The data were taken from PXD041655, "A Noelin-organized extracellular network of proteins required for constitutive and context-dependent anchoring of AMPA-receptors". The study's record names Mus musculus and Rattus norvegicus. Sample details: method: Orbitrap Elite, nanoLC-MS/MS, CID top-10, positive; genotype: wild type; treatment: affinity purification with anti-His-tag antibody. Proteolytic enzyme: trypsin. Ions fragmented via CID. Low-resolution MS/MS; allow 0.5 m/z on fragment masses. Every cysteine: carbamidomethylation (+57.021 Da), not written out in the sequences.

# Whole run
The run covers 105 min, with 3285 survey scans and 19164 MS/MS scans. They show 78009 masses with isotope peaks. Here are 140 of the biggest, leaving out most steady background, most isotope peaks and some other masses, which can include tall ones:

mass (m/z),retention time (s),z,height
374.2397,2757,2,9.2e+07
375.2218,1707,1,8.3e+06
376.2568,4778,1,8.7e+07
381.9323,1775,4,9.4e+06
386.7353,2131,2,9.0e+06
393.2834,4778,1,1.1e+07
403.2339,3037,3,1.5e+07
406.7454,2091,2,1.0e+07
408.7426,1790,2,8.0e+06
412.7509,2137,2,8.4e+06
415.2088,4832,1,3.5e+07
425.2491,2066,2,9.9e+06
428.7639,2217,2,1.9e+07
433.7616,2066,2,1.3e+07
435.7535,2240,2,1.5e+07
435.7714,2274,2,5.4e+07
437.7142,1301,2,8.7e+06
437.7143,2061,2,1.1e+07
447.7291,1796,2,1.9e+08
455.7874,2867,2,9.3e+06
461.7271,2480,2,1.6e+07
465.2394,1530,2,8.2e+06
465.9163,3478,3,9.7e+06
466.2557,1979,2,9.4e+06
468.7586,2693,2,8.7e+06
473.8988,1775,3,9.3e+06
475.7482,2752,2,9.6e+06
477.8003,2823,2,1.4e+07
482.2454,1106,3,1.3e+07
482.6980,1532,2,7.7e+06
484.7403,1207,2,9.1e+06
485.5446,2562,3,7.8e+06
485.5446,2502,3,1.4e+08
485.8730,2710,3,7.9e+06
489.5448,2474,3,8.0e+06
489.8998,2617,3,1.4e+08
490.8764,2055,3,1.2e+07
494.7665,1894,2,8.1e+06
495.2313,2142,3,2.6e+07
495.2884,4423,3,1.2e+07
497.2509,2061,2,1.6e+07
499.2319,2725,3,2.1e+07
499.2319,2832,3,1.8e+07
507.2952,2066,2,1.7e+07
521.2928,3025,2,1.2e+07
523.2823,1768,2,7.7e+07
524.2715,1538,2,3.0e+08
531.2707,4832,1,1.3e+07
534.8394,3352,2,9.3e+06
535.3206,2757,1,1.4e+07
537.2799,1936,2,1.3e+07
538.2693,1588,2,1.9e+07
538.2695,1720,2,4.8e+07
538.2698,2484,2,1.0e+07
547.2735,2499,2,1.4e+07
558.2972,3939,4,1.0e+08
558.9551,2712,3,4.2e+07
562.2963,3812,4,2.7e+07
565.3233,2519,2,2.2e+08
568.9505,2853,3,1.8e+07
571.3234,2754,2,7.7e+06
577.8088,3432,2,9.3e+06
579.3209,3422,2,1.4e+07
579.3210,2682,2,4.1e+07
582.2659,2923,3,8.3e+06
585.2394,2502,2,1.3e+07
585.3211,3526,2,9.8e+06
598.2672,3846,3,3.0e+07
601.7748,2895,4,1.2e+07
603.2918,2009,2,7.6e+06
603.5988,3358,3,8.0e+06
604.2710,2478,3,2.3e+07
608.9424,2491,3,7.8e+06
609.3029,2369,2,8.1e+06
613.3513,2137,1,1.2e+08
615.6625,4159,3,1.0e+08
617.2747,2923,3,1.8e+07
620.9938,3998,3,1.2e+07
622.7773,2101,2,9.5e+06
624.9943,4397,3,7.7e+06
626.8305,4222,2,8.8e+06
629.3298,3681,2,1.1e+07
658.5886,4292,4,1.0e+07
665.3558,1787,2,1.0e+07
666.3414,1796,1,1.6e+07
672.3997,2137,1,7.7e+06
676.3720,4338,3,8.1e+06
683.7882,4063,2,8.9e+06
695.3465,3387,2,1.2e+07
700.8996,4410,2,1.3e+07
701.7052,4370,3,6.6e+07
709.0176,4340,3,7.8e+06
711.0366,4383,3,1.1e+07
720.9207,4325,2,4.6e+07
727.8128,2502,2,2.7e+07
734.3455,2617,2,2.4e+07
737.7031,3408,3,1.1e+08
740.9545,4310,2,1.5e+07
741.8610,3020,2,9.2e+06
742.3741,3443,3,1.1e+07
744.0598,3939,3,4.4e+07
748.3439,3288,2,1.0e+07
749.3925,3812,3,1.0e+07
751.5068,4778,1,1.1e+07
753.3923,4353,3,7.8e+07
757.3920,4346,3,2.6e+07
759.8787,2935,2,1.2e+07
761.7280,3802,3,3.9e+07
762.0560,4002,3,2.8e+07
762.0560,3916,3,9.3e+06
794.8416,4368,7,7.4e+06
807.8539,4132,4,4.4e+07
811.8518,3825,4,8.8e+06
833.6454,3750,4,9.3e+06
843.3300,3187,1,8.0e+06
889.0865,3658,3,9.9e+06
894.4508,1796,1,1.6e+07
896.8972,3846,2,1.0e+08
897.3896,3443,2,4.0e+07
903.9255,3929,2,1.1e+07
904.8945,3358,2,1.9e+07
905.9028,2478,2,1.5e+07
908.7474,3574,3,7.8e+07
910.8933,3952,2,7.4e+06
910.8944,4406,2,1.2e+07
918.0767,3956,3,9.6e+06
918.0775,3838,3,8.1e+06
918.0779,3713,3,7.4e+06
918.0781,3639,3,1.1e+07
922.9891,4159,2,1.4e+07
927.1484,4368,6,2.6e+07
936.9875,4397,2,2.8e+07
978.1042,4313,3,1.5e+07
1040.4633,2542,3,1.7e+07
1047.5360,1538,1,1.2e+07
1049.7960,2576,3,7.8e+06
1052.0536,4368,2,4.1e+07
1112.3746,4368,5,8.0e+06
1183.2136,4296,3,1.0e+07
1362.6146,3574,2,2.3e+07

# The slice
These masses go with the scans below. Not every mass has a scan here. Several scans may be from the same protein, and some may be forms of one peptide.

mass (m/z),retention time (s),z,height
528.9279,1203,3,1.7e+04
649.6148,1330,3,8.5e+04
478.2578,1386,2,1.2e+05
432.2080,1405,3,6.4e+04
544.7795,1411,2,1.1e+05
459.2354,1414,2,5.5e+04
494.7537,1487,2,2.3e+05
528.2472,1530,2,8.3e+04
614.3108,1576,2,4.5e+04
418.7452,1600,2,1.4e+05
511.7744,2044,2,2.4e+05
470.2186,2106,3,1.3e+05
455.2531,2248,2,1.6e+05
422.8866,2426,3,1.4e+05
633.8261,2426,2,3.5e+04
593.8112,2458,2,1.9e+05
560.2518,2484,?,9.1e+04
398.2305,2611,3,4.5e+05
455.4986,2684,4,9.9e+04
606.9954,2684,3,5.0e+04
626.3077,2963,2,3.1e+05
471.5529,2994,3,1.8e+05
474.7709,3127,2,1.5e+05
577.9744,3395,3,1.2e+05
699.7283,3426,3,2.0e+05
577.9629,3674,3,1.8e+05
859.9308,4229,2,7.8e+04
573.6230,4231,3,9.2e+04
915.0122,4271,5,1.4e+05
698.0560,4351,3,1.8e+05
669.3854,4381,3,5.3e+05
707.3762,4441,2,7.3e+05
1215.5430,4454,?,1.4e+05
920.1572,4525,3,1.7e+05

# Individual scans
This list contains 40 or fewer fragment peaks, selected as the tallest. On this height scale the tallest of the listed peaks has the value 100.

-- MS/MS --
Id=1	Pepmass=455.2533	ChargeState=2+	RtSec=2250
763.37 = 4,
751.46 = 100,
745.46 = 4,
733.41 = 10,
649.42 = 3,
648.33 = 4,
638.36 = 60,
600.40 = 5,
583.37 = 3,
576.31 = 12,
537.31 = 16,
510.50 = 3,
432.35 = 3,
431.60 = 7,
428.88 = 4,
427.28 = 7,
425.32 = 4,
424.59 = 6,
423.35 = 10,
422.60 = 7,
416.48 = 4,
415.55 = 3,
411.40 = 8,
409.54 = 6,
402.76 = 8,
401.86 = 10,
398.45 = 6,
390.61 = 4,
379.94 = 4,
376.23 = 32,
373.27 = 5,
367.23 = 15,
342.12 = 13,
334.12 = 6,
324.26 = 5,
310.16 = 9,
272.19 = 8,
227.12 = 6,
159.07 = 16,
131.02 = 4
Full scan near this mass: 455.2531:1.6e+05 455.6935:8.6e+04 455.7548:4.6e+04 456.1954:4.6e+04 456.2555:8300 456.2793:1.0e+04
Annotation:
| m/z | ion |
|---|---|
| 310.16 | y2 |
| 423.35 | y3 |
| 537.31 | y4 |
| 638.36 | y5 |
| 751.46 | y6 |
| 376.23 | y6²⁺ |
| 159.07 | b2 |
| 272.19 | b3 |
| 373.27 | b4 |
| 600.40 | b6 |
| 763.37 | b7 |
| 733.41 | y6-H2O |
| 367.23 | y6-H2O²⁺ |
| 583.37 | b6-NH3 |
| 745.46 | b7-H2O |
| 131.02 | a2 |
Candidates, best first:
* SALTNIYK: confident, 99%
Source protein: Vacuolar protein sorting 13D (Vps13d, B1ART2)

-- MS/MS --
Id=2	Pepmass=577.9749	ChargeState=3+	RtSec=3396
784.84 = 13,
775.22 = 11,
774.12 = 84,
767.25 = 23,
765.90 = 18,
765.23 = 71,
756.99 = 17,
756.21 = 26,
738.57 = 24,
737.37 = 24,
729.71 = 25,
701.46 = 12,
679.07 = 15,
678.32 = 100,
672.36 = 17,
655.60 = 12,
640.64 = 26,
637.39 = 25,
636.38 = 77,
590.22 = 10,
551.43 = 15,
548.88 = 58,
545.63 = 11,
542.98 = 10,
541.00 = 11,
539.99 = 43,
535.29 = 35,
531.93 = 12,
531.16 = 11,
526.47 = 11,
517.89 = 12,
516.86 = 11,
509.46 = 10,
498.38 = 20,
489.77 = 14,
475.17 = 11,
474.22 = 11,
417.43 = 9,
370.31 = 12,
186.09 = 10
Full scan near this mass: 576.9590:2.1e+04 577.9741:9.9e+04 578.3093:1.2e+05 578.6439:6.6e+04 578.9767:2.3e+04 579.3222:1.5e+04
Annotation:
| m/z | ion |
|---|---|
| 535.29 | y4 |
| 636.38 | y5 |
| 737.37 | y6 |
| 539.99 | y9²⁺ |
| 738.57 | y12²⁺ |
| 774.12 | y13²⁺ |
| 186.09 | b2 |
| 767.25 | b7 |
| 498.38 | b9²⁺ |
| 548.88 | b10²⁺ |
| 637.39 | y5+i |
Candidates, best first:
* GQAFHILNNTTIQFK: confident, 99%
Source protein: Vacuolar protein sorting 13D (Vps13d, B1ART2)

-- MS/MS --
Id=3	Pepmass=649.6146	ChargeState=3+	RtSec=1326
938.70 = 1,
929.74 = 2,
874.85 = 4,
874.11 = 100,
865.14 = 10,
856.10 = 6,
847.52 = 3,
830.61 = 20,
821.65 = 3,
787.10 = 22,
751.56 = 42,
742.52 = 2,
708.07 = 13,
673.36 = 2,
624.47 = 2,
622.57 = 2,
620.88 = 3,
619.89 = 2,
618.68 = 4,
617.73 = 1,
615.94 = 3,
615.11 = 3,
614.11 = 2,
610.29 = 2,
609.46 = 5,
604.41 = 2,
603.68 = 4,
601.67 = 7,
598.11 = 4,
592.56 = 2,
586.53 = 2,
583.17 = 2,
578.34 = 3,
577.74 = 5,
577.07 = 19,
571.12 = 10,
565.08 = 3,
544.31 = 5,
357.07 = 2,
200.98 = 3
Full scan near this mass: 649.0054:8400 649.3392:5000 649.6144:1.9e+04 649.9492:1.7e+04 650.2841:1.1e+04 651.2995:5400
Annotation:
| m/z | ion |
|---|---|
| 544.31 | y5 |
| 673.36 | y6 |
| 577.74 | y10²⁺ |
| 708.07 | y12²⁺ |
| 751.56 | y13²⁺ |
| 787.10 | y14²⁺ |
| 830.61 | y15²⁺ |
| 874.11 | y16²⁺ |
| 200.98 | b2 |
| 865.14 | y16-H2O²⁺ |
Candidates, best first:
* AESSASMESEHQEPVNSK: confident, 99%
Source protein: Vacuolar protein sorting 13D (Vps13d, B1ART2)

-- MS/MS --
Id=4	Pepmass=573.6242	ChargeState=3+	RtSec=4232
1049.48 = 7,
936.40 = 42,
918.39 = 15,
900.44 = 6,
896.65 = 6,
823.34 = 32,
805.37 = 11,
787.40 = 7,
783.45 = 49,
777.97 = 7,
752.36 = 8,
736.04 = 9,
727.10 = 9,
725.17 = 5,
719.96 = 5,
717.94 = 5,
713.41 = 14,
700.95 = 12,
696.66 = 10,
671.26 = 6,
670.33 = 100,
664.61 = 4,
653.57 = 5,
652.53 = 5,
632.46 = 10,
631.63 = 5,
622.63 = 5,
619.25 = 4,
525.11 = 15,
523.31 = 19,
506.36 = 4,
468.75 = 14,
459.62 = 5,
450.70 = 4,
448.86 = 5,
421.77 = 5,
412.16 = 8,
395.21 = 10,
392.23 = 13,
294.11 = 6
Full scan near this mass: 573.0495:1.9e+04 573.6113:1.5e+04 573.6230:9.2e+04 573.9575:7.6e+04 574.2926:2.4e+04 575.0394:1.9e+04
Annotation:
| m/z | ion |
|---|---|
| 294.11 | y2 |
| 395.21 | y3 |
| 523.31 | y4 |
| 670.33 | y5 |
| 783.45 | y6 |
| 392.23 | y6²⁺ |
| 896.65 | y7 |
| 448.86 | y7²⁺ |
| 736.04 | y13²⁺ |
| 752.36 | b7 |
| 823.34 | b8 |
| 412.16 | b8²⁺ |
| 936.40 | b9 |
| 468.75 | b9²⁺ |
| 1049.48 | b10 |
| 525.11 | b10²⁺ |
| 713.41 | b13²⁺ |
| 727.10 | y13-H2O²⁺ |
| 805.37 | b8-H2O |
| 918.39 | b9-H2O |
| 671.26 | y5+i |
Candidates, best first:
* FTTSGEEALIFQTFK: confident, 99%
Source protein: Vacuolar protein sorting 13D (Vps13d, B1ART2)

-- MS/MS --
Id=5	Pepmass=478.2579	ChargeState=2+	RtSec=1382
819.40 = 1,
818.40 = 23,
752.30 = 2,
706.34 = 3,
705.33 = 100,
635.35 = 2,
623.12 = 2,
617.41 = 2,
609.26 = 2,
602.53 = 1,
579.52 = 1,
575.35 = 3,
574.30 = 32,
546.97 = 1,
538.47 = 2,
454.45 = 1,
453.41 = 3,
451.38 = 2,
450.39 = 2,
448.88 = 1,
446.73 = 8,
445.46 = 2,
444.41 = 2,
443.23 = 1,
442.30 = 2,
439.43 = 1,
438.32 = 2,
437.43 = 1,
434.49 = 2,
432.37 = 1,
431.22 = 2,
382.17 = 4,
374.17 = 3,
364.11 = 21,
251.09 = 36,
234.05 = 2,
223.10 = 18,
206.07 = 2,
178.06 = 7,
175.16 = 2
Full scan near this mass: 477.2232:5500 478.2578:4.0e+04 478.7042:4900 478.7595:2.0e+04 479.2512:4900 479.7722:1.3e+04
Annotation:
| m/z | ion |
|---|---|
| 175.16 | y1 |
| 374.17 | y3 |
| 574.30 | y5 |
| 705.33 | y6 |
| 818.40 | y7 |
| 251.09 | b2 |
| 382.17 | b3 |
| 234.05 | b2-NH3 |
| 364.11 | b3-H2O |
| 223.10 | a2 |
| 575.35 | y5+i |
| 706.34 | y6+i |
| 819.40 | y7+i |
Candidates, best first:
* HLMVTAQR: confident, 99%
Source protein: Vacuolar protein sorting 13D (Vps13d, B1ART2)

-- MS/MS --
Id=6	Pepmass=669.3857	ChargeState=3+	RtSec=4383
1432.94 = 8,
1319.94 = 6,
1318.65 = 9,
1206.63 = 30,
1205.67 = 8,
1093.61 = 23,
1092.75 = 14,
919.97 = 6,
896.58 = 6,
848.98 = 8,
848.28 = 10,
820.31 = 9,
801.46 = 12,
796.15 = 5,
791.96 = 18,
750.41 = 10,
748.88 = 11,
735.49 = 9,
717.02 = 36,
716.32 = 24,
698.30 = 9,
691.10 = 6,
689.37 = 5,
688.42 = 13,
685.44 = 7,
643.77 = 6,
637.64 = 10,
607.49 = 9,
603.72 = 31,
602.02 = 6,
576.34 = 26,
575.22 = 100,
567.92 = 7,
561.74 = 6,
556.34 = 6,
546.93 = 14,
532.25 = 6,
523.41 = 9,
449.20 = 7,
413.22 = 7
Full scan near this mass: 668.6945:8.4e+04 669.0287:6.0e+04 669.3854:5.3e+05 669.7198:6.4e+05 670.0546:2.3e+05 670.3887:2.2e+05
Annotation:
| m/z | ion |
|---|---|
| 575.22 | y5 |
| 688.42 | y6 |
| 801.46 | y7 |
| 413.22 | b8²⁺ |
| 1092.75 | b11 |
| 1205.67 | b12 |
| 603.72 | b12²⁺ |
| 1318.65 | b13 |
| 716.32 | b14²⁺ |
| 1093.61 | y10-NH3 |
| 750.41 | b7-H2O |
| 546.93 | b11²⁺ or y10-H2O²⁺ |
| 576.34 | y5+i |
| 689.37 | y6+i |
Candidates, best first:
* ILLDIEAGAPVLLIPESSR: fairly confident, 90%
Source protein: Vacuolar protein sorting 13D (Vps13d, B1ART2)

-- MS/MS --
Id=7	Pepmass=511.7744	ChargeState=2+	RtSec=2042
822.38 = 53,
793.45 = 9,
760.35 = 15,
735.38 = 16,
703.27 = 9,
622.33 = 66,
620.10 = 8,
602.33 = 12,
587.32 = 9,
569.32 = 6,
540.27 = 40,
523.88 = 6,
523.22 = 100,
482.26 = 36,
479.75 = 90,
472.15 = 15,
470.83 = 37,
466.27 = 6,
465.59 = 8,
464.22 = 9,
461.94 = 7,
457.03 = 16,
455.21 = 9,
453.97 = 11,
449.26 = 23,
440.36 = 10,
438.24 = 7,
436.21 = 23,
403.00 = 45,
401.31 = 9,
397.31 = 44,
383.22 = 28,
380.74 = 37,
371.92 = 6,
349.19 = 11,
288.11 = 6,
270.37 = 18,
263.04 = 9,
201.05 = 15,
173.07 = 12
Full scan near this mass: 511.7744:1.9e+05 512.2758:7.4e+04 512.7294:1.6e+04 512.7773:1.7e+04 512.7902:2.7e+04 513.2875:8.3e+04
Annotation:
| m/z | ion |
|---|---|
| 349.19 | y3 |
| 436.21 | y4 |
| 523.22 | y5 |
| 622.33 | y6 |
| 735.38 | y7 |
| 822.38 | y8 |
| 201.05 | b2 |
| 288.11 | b3 |
| 401.31 | b4 |
| 587.32 | b6 |
| 383.22 | b4-H2O |
| 482.26 | b5-H2O |
| 569.32 | b6-H2O |
| 173.07 | a2 |
Candidates, best first:
* SLSLVSSSSR: confident, 99%
Source protein: Vacuolar protein sorting 13D (Vps13d, B1ART2)

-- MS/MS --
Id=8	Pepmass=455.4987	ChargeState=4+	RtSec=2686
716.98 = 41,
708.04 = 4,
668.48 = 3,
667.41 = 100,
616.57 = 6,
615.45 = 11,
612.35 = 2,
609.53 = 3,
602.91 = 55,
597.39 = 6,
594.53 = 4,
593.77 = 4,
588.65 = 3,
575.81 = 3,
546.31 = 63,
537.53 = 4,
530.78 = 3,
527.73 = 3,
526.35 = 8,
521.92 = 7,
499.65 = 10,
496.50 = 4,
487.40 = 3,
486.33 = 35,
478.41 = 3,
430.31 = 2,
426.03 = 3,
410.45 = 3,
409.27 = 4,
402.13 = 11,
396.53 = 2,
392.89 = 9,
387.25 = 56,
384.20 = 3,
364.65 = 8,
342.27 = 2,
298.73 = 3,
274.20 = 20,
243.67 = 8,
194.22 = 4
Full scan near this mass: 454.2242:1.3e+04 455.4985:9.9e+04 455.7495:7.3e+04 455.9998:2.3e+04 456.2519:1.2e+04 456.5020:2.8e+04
Annotation:
| m/z | ion |
|---|---|
| 274.20 | y2 |
| 387.25 | y3 |
| 486.33 | y4 |
| 243.67 | y4²⁺ |
| 615.45 | y5 |
| 612.35 | y10²⁺ |
| 384.20 | b3 |
| 546.31 | b9²⁺ |
| 602.91 | b10²⁺ |
| 667.41 | b11²⁺ |
| 716.98 | b12²⁺ |
| 597.39 | y5-H2O |
| 487.40 | y4+i |
| 616.57 | y5+i |
Candidates, best first:
* LRNPDTHQELEVLVR: confident, 99%
Source protein: Vacuolar protein sorting 13D (Vps13d, B1ART2)

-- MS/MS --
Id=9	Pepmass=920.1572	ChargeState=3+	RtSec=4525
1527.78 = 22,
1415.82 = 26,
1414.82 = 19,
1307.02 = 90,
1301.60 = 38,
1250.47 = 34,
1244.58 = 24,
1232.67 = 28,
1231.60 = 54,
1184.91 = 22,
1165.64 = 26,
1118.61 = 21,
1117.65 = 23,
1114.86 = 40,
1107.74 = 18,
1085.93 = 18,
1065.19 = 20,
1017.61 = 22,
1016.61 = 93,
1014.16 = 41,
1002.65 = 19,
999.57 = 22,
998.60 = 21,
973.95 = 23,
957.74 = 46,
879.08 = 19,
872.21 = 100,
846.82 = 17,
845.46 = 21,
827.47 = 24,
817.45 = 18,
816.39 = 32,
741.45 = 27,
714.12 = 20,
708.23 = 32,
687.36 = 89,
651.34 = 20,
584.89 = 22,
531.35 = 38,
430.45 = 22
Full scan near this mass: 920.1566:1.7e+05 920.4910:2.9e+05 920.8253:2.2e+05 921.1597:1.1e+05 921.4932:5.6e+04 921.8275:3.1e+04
Annotation:
| m/z | ion |
|---|---|
| 430.45 | y4 |
| 531.35 | y5 |
| 687.36 | y7 |
| 816.39 | y8 |
| 1002.65 | y10 |
| 1117.65 | y11 |
| 1231.60 | y12 |
| 872.21 | y17²⁺ |
| 957.74 | y19²⁺ |
| 1014.16 | y20²⁺ |
| 845.46 | b8 |
| 1016.61 | b10 |
| 1244.58 | b12 |
| 1301.60 | b13 |
| 651.34 | b13²⁺ |
| 1414.82 | b14 |
| 708.23 | b14²⁺ |
| 1527.78 | b15 |
| 879.08 | b17²⁺ |
| 1065.19 | b21²⁺ |
| 1114.86 | b22²⁺ |
| 1250.47 | b25²⁺ |
| 1307.02 | b26²⁺ |
| 827.47 | b8-H2O |
| 1017.61 | b10+i |
| 1118.61 | y11+i |
| 1232.67 | y12+i |
Candidates, best first:
* ILGSVDFLGNPMGLLNDVSEGVTGLIK: confident, 99%
Source protein: Vacuolar protein sorting 13D (Vps13d, B1ART2)

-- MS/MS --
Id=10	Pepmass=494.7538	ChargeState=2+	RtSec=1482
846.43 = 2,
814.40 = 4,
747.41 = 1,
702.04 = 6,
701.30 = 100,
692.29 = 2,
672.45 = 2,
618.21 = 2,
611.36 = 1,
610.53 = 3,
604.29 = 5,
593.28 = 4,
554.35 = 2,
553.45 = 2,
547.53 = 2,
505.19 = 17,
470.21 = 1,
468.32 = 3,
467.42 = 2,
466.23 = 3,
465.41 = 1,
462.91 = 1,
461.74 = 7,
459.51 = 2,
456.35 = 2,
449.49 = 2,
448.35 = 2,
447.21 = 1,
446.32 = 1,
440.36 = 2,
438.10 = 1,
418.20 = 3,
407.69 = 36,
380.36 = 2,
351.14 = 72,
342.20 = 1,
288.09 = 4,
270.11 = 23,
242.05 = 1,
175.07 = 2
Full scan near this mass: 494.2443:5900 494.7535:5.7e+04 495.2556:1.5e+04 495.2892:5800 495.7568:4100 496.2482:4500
Annotation:
| m/z | ion |
|---|---|
| 418.20 | y3 |
| 505.19 | y4 |
| 604.29 | y5 |
| 701.30 | y6 |
| 351.14 | y6²⁺ |
| 407.69 | y7²⁺ |
| 288.09 | b3 |
| 270.11 | b3-H2O |
| 466.23 | b5-H2O |
Candidates, best first:
* SSLPVSNER: confident, 99%
Source protein: Vacuolar protein sorting 13D (Vps13d, B1ART2)

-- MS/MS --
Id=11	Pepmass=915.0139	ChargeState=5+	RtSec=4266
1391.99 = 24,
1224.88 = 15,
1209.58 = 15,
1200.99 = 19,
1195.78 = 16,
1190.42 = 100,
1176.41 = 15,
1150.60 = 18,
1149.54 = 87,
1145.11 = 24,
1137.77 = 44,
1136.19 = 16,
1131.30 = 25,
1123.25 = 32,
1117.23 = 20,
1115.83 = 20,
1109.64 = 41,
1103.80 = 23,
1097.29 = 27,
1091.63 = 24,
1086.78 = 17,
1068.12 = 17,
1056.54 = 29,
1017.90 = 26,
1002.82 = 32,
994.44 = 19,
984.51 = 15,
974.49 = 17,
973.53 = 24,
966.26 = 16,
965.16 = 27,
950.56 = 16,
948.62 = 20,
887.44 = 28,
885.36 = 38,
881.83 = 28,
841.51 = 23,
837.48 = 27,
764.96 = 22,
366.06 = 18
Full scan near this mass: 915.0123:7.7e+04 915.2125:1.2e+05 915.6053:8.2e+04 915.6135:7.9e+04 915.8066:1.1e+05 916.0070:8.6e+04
Annotation: no assignments
Candidates, best first: no reliable match

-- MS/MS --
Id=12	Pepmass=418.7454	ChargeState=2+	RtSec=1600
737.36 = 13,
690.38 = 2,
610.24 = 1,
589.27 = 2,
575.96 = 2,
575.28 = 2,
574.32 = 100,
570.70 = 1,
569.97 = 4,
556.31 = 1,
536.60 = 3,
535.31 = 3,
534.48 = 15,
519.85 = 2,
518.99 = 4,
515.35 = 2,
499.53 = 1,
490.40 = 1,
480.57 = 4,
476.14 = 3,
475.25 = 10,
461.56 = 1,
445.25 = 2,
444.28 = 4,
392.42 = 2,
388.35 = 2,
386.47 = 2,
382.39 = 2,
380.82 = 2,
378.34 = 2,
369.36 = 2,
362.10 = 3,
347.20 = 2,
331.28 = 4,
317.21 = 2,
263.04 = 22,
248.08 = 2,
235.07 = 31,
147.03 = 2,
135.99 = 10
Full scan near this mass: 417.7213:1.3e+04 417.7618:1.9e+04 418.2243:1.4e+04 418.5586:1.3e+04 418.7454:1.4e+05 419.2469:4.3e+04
Annotation:
| m/z | ion |
|---|---|
| 147.03 | y1 |
| 248.08 | y2 |
| 347.20 | y3 |
| 475.25 | y4 |
| 574.32 | y5 |
| 737.36 | y6 |
| 369.36 | y6²⁺ |
| 263.04 | b2 |
| 362.10 | b3 |
| 589.27 | b5 |
| 235.07 | a2 |
| 135.99 | imm(Y) |
| 476.14 | y4+i |
| 575.28 | y5+i |
Candidates, best first:
* VYVQVTK: confident, 99%
Source protein: Vacuolar protein sorting 13D (Vps13d, B1ART2)

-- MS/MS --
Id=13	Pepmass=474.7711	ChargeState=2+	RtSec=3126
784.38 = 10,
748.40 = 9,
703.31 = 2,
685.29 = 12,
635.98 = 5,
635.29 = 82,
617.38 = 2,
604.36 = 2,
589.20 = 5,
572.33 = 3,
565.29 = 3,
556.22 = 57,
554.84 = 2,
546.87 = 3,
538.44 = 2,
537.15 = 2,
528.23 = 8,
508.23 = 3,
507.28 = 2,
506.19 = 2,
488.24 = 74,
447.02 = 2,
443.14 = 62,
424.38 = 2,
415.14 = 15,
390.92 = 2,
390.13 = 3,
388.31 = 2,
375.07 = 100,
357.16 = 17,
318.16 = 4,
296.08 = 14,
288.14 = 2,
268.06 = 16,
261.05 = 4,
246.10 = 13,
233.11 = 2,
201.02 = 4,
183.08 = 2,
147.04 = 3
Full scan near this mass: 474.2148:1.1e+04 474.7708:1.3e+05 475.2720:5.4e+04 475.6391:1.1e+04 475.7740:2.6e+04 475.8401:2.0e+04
Annotation:
| m/z | ion |
|---|---|
| 147.04 | y1 |
| 246.10 | y2 |
| 375.07 | y3 |
| 488.24 | y4 |
| 635.29 | y5 |
| 318.16 | y5²⁺ |
| 748.40 | y6 |
| 201.02 | b2 |
| 703.31 | b6 |
| 357.16 | y3-H2O |
| 617.38 | y5-H2O |
| 183.08 | b2-H2O |
| 296.08 | b3-H2O |
| 443.14 | b4-H2O |
| 556.22 | b5-H2O |
| 685.29 | b6-H2O |
| 784.38 | b7-H2O |
Candidates, best first:
* EAIFLEVK: confident, 99%
Source protein: Vacuolar protein sorting 13D (Vps13d, B1ART2)

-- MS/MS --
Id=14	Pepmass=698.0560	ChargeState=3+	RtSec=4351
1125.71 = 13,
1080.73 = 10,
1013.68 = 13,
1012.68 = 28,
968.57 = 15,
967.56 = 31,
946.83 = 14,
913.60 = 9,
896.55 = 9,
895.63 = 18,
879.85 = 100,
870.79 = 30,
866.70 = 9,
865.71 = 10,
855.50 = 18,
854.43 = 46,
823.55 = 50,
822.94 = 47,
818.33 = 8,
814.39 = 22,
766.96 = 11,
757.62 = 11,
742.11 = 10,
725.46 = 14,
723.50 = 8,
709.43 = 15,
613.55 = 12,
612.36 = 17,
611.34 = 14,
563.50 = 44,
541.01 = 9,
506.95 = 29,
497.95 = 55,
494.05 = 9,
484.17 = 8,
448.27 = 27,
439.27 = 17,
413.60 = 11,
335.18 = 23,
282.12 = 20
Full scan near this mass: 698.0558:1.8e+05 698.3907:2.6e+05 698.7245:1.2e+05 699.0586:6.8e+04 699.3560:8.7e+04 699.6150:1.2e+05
Annotation:
| m/z | ion |
|---|---|
| 335.18 | y3 |
| 448.27 | y4 |
| 611.34 | y5 |
| 854.43 | y7 |
| 967.56 | y8 |
| 1080.73 | y9 |
| 541.01 | y9²⁺ |
| 612.36 | b5 |
| 725.46 | b6 |
| 913.60 | b8 |
| 1012.68 | b9 |
| 506.95 | b9²⁺ |
| 1125.71 | b10 |
| 563.50 | b10²⁺ |
| 822.94 | b14²⁺ |
| 879.85 | b15²⁺ |
| 497.95 | b9-H2O²⁺ |
| 855.50 | y7+i |
| 1013.68 | b9+i |
Candidates, best first:
* RLDINITSVLIDQYISTK: confident, 99%
Source protein: Vacuolar protein sorting 13D (Vps13d, B1ART2)

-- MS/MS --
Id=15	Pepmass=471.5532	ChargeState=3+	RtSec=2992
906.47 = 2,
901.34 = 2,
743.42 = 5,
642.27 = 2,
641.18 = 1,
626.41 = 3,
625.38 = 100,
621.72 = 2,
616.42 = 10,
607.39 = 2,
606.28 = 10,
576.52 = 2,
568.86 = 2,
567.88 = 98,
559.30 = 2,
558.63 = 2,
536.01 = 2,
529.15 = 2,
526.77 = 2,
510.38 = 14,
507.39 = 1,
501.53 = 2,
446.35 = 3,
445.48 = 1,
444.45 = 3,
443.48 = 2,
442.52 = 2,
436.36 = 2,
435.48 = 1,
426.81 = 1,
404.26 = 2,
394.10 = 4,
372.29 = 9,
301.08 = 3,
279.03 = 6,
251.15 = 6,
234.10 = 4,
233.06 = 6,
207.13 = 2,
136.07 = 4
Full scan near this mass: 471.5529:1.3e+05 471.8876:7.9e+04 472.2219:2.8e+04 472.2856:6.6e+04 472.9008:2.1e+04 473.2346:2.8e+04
Annotation:
| m/z | ion |
|---|---|
| 446.35 | y4 |
| 606.28 | y5 |
| 743.42 | y6 |
| 372.29 | y6²⁺ |
| 906.47 | y7 |
| 510.38 | y8²⁺ |
| 567.88 | y9²⁺ |
| 625.38 | y10²⁺ |
| 279.03 | b2 |
| 394.10 | b3 |
| 616.42 | y10-H2O²⁺ |
| 251.15 | a2 |
| 607.39 | y5+i |
Candidates, best first:
* YDDLYHCLVSK: confident, 99%
Source protein: Vacuolar protein sorting 13D (Vps13d, B1ART2)

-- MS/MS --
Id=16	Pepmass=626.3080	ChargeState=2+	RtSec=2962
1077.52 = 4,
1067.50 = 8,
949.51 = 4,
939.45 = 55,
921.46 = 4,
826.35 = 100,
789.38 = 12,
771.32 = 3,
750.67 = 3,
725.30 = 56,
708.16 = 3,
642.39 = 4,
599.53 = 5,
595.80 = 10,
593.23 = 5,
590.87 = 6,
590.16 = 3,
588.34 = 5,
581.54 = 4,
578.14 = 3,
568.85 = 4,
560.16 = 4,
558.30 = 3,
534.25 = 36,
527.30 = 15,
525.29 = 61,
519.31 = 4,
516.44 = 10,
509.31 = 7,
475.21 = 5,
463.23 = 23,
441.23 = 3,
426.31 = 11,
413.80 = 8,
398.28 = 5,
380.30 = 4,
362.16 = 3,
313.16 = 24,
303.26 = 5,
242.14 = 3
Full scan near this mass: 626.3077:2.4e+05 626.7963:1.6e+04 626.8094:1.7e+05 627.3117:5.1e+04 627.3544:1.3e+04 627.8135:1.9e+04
Annotation:
| m/z | ion |
|---|---|
| 303.26 | y2 |
| 463.23 | y3 |
| 725.30 | y5 |
| 826.35 | y6 |
| 413.80 | y6²⁺ |
| 939.45 | y7 |
| 1067.50 | y8 |
| 534.25 | y8²⁺ |
| 590.87 | y9²⁺ |
| 313.16 | b3 |
| 426.31 | b4 |
| 527.30 | b5 |
| 642.39 | b6 |
| 789.38 | b7 |
| 949.51 | b8 |
| 1077.52 | b9 |
| 593.23 | y4-NH3 |
| 525.29 | y8-H2O²⁺ |
| 509.31 | b5-H2O |
| 771.32 | b7-H2O |
| 398.28 | a4 |
Candidates, best first:
* ALQITDFCQR: confident, 99%
Source protein: Vacuolar protein sorting 13D (Vps13d, B1ART2)

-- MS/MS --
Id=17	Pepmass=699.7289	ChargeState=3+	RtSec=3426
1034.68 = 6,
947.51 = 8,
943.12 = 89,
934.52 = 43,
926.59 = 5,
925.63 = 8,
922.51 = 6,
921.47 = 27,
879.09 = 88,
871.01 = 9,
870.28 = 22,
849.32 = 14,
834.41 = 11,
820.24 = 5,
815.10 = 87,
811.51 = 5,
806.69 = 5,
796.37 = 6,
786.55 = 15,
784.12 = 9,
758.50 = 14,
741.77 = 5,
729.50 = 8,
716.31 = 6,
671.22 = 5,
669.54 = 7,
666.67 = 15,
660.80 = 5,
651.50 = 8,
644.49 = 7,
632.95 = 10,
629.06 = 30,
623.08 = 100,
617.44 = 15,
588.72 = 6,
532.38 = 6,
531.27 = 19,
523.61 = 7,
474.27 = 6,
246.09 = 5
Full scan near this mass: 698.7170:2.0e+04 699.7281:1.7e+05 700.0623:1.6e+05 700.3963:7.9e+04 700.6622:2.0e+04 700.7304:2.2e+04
Annotation:
| m/z | ion |
|---|---|
| 246.09 | y2 |
| 474.27 | y4 |
| 531.27 | y5 |
| 644.49 | y6 |
| 758.50 | y7 |
| 921.47 | y8 |
| 1034.68 | y9 |
| 651.50 | y12²⁺ |
| 729.50 | y13²⁺ |
| 786.55 | y14²⁺ |
| 815.10 | y15²⁺ |
| 879.09 | y16²⁺ |
| 943.12 | y17²⁺ |
| 629.06 | y17³⁺ |
| 666.67 | y18³⁺ |
| 796.37 | b7 |
| 588.72 | b11²⁺ |
| 784.12 | b14²⁺ |
| 870.28 | y16-H2O²⁺ |
| 922.51 | y8+i |
Candidates, best first:
* VIQQGNRPGLIYNIGIDVK: confident, 99%
Source protein: Vacuolar protein sorting 13D (Vps13d, B1ART2)

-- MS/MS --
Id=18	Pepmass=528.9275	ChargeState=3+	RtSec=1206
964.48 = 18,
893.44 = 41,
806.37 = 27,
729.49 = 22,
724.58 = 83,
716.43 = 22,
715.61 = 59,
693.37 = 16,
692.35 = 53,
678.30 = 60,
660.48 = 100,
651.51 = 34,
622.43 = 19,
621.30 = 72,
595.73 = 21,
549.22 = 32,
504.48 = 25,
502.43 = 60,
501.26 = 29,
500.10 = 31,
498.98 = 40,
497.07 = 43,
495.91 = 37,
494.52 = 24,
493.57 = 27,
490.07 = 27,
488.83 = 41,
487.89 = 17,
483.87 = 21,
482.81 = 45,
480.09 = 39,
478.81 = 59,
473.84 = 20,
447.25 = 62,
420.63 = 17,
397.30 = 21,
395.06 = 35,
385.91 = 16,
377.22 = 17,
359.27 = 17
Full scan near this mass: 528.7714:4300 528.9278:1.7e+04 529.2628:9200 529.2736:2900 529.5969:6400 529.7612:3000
Annotation:
| m/z | ion |
|---|---|
| 549.22 | y4 |
| 678.30 | y5 |
| 806.37 | y6 |
| 893.44 | y7 |
| 447.25 | y7²⁺ |
| 964.48 | y8 |
| 482.81 | y8²⁺ |
| 595.73 | y10²⁺ |
| 660.48 | y11²⁺ |
| 724.58 | y12²⁺ |
| 395.06 | b3 |
| 621.30 | b5 |
| 692.35 | b6 |
| 473.84 | y8-H2O²⁺ |
| 377.22 | b3-H2O |
| 622.43 | b5+i |
| 693.37 | b6+i |
Candidates, best first:
* HQELLASQENCKK: confident, 99%
Source protein: Nesprin-1 (Syne1, Q6ZWR6)

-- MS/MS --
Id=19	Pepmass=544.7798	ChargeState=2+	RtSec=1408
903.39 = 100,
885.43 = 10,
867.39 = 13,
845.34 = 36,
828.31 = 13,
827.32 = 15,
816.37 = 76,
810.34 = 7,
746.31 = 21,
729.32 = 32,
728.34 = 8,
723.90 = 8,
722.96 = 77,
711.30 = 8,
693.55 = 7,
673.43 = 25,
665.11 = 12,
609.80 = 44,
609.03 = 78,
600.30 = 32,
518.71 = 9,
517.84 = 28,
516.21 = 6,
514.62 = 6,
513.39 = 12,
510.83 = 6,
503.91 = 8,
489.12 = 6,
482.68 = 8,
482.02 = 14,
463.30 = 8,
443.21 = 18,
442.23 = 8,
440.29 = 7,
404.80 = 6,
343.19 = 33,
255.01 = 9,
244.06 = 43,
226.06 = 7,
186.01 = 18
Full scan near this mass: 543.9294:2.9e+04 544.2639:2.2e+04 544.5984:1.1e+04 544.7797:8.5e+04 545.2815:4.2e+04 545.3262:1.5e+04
Annotation:
| m/z | ion |
|---|---|
| 244.06 | y2 |
| 343.19 | y3 |
| 442.23 | y4 |
| 513.39 | y5 |
| 600.30 | y6 |
| 729.32 | y7 |
| 816.37 | y8 |
| 903.39 | y9 |
| 186.01 | b2 |
| 489.12 | b5 |
| 746.31 | b8 |
| 845.34 | b9 |
| 226.06 | y2-H2O |
| 711.30 | y7-H2O |
| 885.43 | y9-H2O |
| 443.21 | y9-H2O²⁺ |
| 255.01 | b3-H2O |
| 728.34 | b8-H2O |
| 827.32 | b9-H2O |
Candidates, best first:
* NASSESAVVPK: confident, 99%
Source protein: Vacuolar protein sorting 13D (Vps13d, B1ART2)

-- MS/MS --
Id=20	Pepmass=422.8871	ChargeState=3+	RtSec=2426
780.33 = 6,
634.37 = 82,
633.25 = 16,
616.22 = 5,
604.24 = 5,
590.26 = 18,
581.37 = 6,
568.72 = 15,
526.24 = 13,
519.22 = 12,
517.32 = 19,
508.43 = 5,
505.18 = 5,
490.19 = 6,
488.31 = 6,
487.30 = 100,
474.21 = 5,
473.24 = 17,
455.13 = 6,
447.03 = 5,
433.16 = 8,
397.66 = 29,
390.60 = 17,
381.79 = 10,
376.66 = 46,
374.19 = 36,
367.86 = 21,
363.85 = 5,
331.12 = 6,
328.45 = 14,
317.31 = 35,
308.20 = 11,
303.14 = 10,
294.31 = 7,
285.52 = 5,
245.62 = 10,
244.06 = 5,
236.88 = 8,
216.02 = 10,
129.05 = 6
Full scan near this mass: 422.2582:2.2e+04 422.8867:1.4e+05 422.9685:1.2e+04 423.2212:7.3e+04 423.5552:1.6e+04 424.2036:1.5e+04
Annotation:
| m/z | ion |
|---|---|
| 374.19 | y3 |
| 487.30 | y4 |
| 244.06 | y4²⁺ |
| 634.37 | y5 |
| 397.66 | y6²⁺ |
| 526.24 | y8²⁺ |
| 590.26 | y9²⁺ |
| 216.02 | b2 |
| 473.24 | b4 |
| 633.25 | b5 |
| 317.31 | b5²⁺ |
| 780.33 | b6 |
| 390.60 | b6²⁺ |
| 129.05 | y1-H2O |
| 517.32 | y8-H2O²⁺ |
| 581.37 | y9-H2O²⁺ |
| 455.13 | b4-H2O |
| 616.22 | b5-NH3 |
| 308.20 | b5-H2O²⁺ |
| 381.79 | b6-H2O²⁺ |
| 474.21 | b4+i |
| 488.31 | y4+i |
Candidates, best first:
* SKQECFLNLK: confident, 99%
Source protein: Vacuolar protein sorting 13D (Vps13d, B1ART2)

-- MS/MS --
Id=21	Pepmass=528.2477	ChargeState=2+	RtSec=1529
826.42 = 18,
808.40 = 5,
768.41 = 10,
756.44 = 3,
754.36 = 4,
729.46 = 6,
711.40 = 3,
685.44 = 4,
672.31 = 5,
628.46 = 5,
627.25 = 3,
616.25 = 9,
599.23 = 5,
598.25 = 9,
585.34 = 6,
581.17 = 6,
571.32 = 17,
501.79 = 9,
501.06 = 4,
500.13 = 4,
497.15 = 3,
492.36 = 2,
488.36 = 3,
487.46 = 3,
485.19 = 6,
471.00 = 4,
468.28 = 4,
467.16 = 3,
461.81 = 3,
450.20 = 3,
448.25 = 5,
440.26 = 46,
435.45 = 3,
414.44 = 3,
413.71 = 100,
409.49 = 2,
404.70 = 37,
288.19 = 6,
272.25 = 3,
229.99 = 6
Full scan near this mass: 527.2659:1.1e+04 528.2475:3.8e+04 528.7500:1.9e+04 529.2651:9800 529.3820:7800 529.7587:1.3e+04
Annotation:
| m/z | ion |
|---|---|
| 272.25 | y2 |
| 440.26 | y4 |
| 571.32 | y5 |
| 672.31 | y6 |
| 729.46 | y7 |
| 826.42 | y8 |
| 413.71 | y8²⁺ |
| 229.99 | b2 |
| 485.19 | b5 |
| 616.25 | b6 |
| 711.40 | y7-H2O |
| 808.40 | y8-H2O |
| 404.70 | y8-H2O²⁺ |
| 467.16 | b5-H2O |
| 598.25 | b6-H2O |
Candidates, best first:
* DNPGTMPAPR: confident, 99%
Source protein: Vacuolar protein sorting 13D (Vps13d, B1ART2)

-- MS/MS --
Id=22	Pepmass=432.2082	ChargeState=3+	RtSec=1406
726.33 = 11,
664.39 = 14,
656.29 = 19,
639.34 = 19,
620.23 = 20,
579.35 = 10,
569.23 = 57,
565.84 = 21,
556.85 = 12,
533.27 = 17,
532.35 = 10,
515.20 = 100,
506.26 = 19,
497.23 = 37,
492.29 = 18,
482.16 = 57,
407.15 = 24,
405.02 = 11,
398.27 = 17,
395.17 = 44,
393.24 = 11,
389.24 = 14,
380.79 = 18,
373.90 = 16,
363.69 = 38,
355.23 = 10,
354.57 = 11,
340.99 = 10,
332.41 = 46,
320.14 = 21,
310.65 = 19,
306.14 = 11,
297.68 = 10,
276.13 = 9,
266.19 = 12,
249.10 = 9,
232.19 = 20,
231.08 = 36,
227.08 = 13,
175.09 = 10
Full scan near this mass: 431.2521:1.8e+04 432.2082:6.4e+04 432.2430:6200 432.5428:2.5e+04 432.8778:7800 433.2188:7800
Annotation:
| m/z | ion |
|---|---|
| 175.09 | y1 |
| 232.19 | y2 |
| 395.17 | y3 |
| 482.16 | y4 |
| 569.23 | y5 |
| 656.29 | y6 |
| 515.20 | y9²⁺ |
| 266.19 | b2 |
| 492.29 | b4 |
| 639.34 | b5 |
| 726.33 | b6 |
| 363.69 | b6²⁺ |
| 407.15 | b7²⁺ |
| 532.35 | b9²⁺ |
| 249.10 | b2-NH3 |
| 398.27 | b7-H2O²⁺ |
Candidates, best first:
* KHPEFSSSYGR: confident, 99%
Source protein: Vacuolar protein sorting 13D (Vps13d, B1ART2)

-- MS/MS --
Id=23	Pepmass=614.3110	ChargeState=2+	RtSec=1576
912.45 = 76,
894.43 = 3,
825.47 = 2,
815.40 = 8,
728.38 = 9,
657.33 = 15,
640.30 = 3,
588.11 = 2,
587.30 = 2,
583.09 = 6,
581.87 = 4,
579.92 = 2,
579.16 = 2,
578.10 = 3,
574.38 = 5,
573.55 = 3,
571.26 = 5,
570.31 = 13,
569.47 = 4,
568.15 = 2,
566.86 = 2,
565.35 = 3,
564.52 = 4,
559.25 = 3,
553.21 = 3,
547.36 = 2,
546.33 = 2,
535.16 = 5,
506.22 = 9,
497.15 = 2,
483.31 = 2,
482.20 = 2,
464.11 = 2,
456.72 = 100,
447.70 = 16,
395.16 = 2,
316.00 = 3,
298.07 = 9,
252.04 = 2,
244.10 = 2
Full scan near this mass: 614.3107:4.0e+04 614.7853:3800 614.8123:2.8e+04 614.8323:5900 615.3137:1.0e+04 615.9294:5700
Annotation:
| m/z | ion |
|---|---|
| 244.10 | y2 |
| 570.31 | y6 |
| 657.33 | y7 |
| 728.38 | y8 |
| 815.40 | y9 |
| 912.45 | y10 |
| 456.72 | y10²⁺ |
| 506.22 | y11²⁺ |
| 316.00 | b3 |
| 571.26 | b6 |
| 894.43 | y10-H2O |
| 447.70 | y10-H2O²⁺ |
| 298.07 | b3-H2O |
| 395.16 | b4-H2O |
| 482.20 | b5-H2O |
Candidates, best first:
* ESVPSASPAGTPK: confident, 99%
Source protein: Vacuolar protein sorting 13D (Vps13d, B1ART2)

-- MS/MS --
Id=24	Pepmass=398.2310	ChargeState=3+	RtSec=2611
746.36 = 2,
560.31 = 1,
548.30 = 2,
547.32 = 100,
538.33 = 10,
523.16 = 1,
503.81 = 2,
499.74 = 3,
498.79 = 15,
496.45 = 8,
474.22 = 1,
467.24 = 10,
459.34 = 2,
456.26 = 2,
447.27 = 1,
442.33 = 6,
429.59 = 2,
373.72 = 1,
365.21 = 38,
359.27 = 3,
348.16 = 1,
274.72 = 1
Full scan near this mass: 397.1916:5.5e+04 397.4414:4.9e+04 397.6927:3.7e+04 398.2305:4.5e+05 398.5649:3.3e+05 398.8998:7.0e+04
Annotation:
| m/z | ion |
|---|---|
| 560.31 | y5 |
| 746.36 | y6 |
| 498.79 | y8²⁺ |
| 547.32 | y9²⁺ |
| 538.33 | y9-H2O²⁺ |
Candidates, best first:
* VPIHWTNVVK: confident, 99%
Source protein: Vacuolar protein sorting 13D (Vps13d, B1ART2)

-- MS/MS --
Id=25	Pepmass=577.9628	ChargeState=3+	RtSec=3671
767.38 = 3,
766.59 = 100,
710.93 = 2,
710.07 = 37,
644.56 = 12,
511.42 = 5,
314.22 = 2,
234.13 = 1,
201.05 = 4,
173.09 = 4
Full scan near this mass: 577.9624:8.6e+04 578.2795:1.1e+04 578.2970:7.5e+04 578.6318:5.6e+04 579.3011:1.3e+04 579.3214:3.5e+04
Annotation:
| m/z | ion |
|---|---|
| 234.13 | y2 |
| 644.56 | y11²⁺ |
| 710.07 | y12²⁺ |
| 766.59 | y13²⁺ |
| 511.42 | y13³⁺ |
| 201.05 | b2 |
| 314.22 | b3 |
| 173.09 | a2 |
Candidates, best first:
* SLLMEDLLEKNPDSK: fairly confident, 90%
Source protein: Vacuolar protein sorting 13D (Vps13d, B1ART2)

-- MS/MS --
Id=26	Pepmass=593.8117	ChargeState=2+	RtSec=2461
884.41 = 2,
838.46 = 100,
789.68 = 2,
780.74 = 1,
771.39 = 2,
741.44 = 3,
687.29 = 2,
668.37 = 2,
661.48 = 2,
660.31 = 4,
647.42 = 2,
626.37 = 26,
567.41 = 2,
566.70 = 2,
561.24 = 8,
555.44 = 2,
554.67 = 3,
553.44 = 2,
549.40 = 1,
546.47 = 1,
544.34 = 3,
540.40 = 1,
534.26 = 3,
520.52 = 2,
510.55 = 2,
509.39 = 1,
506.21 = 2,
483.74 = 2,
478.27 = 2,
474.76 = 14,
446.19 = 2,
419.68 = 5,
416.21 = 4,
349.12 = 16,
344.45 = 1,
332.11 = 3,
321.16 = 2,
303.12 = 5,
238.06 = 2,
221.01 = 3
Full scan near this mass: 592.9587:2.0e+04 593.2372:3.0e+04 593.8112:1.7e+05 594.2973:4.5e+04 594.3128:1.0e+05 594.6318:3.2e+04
Annotation:
| m/z | ion |
|---|---|
| 303.12 | y2 |
| 416.21 | y3 |
| 626.37 | y5 |
| 741.44 | y6 |
| 838.46 | y7 |
| 419.68 | y7²⁺ |
| 483.74 | y8²⁺ |
| 221.01 | b2 |
| 349.12 | b3 |
| 561.24 | b5 |
| 771.39 | b7 |
| 884.41 | b8 |
| 474.76 | y8-H2O²⁺ |
| 332.11 | b3-NH3 |
Candidates, best first:
* YGQPDPLLQR: confident, 99%
Source protein: Vacuolar protein sorting 13D (Vps13d, B1ART2)

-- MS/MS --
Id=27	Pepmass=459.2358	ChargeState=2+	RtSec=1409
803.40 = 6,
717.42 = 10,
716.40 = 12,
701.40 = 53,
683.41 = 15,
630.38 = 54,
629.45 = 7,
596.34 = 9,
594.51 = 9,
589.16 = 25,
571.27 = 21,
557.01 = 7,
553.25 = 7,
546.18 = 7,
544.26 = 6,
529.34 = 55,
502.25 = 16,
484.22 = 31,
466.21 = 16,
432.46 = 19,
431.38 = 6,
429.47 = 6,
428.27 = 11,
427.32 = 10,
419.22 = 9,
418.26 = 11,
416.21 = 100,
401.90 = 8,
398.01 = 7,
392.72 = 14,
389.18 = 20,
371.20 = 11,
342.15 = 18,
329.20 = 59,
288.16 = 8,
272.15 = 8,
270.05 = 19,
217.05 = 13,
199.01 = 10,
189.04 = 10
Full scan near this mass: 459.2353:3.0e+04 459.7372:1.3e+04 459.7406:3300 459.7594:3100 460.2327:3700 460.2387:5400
Annotation:
| m/z | ion |
|---|---|
| 272.15 | y2 |
| 329.20 | y3 |
| 416.21 | y4 |
| 529.34 | y5 |
| 630.38 | y6 |
| 701.40 | y7 |
| 401.90 | y8²⁺ |
| 217.05 | b2 |
| 288.16 | b3 |
| 389.18 | b4 |
| 502.25 | b5 |
| 589.16 | b6 |
| 683.41 | y7-H2O |
| 199.01 | b2-H2O |
| 270.05 | b3-H2O |
| 371.20 | b4-H2O |
| 484.22 | b5-H2O |
| 571.27 | b6-H2O |
| 189.04 | a2 |
Candidates, best first:
* DTATLSGPR: confident, 99%
Source protein: Vacuolar protein sorting 13D (Vps13d, B1ART2)

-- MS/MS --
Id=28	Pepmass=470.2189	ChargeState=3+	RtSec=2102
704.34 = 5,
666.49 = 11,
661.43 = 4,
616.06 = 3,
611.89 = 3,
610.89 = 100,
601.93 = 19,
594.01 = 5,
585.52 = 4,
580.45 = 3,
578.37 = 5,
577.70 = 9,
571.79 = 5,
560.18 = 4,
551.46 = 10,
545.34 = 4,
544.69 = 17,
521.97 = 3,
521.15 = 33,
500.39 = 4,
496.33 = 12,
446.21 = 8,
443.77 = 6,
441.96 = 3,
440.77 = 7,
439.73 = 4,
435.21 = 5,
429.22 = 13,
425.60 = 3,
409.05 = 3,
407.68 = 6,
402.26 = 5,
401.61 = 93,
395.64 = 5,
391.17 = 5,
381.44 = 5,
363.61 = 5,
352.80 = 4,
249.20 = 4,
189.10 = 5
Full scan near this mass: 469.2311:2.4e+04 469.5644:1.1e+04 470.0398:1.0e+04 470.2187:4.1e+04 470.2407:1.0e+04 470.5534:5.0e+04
Annotation:
| m/z | ion |
|---|---|
| 704.34 | y6 |
| 352.80 | y6²⁺ |
| 496.33 | y8²⁺ |
| 610.89 | y10²⁺ |
| 661.43 | y11²⁺ |
| 189.10 | b2 |
| 551.46 | y9-H2O²⁺ |
| 601.93 | y10-H2O²⁺ |
Candidates, best first:
* STTQTWSFHEGK: confident, 99%
Source protein: Vacuolar protein sorting 13D (Vps13d, B1ART2)

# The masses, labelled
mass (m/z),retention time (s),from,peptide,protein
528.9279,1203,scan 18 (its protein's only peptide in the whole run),HQELLASQENCKK,Syne1 (rests on one peptide)
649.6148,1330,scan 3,AESSASMESEHQEPVNSK,Vps13d
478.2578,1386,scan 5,HLMVTAQR,Vps13d
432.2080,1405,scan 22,KHPEFSSSYGR,Vps13d
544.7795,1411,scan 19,NASSESAVVPK,Vps13d
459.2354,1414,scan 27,DTATLSGPR,Vps13d
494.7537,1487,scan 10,SSLPVSNER,Vps13d
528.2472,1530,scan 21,DNPGTMPAPR,Vps13d
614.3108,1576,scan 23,ESVPSASPAGTPK,Vps13d
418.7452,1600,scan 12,VYVQVTK,Vps13d
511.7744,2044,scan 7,SLSLVSSSSR,Vps13d
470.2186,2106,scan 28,STTQTWSFHEGK,Vps13d
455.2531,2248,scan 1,SALTNIYK,Vps13d
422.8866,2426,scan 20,SKQECFLNLK,Vps13d
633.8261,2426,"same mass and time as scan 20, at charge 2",SKQECFLNLK,Vps13d
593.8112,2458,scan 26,YGQPDPLLQR,Vps13d
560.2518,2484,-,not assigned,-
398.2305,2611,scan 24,VPIHWTNVVK,Vps13d
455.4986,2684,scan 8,LRNPDTHQELEVLVR,Vps13d
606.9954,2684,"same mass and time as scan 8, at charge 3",LRNPDTHQELEVLVR,Vps13d
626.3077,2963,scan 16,ALQITDFCQR,Vps13d
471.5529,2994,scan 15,YDDLYHCLVSK,Vps13d
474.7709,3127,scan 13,EAIFLEVK,Vps13d
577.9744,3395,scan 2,GQAFHILNNTTIQFK,Vps13d
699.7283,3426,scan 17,VIQQGNRPGLIYNIGIDVK,Vps13d
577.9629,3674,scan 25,SLLMEDLLEKNPDSK,Vps13d
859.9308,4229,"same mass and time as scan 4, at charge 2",FTTSGEEALIFQTFK,Vps13d
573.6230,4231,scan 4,FTTSGEEALIFQTFK,Vps13d
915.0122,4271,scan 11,not assigned,-
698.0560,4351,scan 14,RLDINITSVLIDQYISTK,Vps13d
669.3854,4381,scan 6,ILLDIEAGAPVLLIPESSR,Vps13d
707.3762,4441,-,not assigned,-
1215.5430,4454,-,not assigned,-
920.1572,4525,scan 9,ILGSVDFLGNPMGLLNDVSEGVTGLIK,Vps13d

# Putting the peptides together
- Scans 1, 2, 3, 4, 5, 6, 7, 8, 9, 10, 12, 13, 14, 15, 16, 17, 19, 20, 21, 22, 23, 24, 25, 26, 27 and 28: 26 peptides of Vacuolar protein sorting 13D (Vps13d, B1ART2). These scans cover residues 1279-1288, 1483-1497, 1671-1685, 1796-1806, 1858-1875, 1938-1962, 2023-2041, 2074-2086, 2433-2443, 2454-2462, 2682-2701, 2800-2817, 3113-3122, 3368-3386, 3709-3720, 3789-3798, 3820-3834, 3923-3938, 4066-4092, 4215-4223, 4298-4316 and 4321-4327 of its 4390 residues.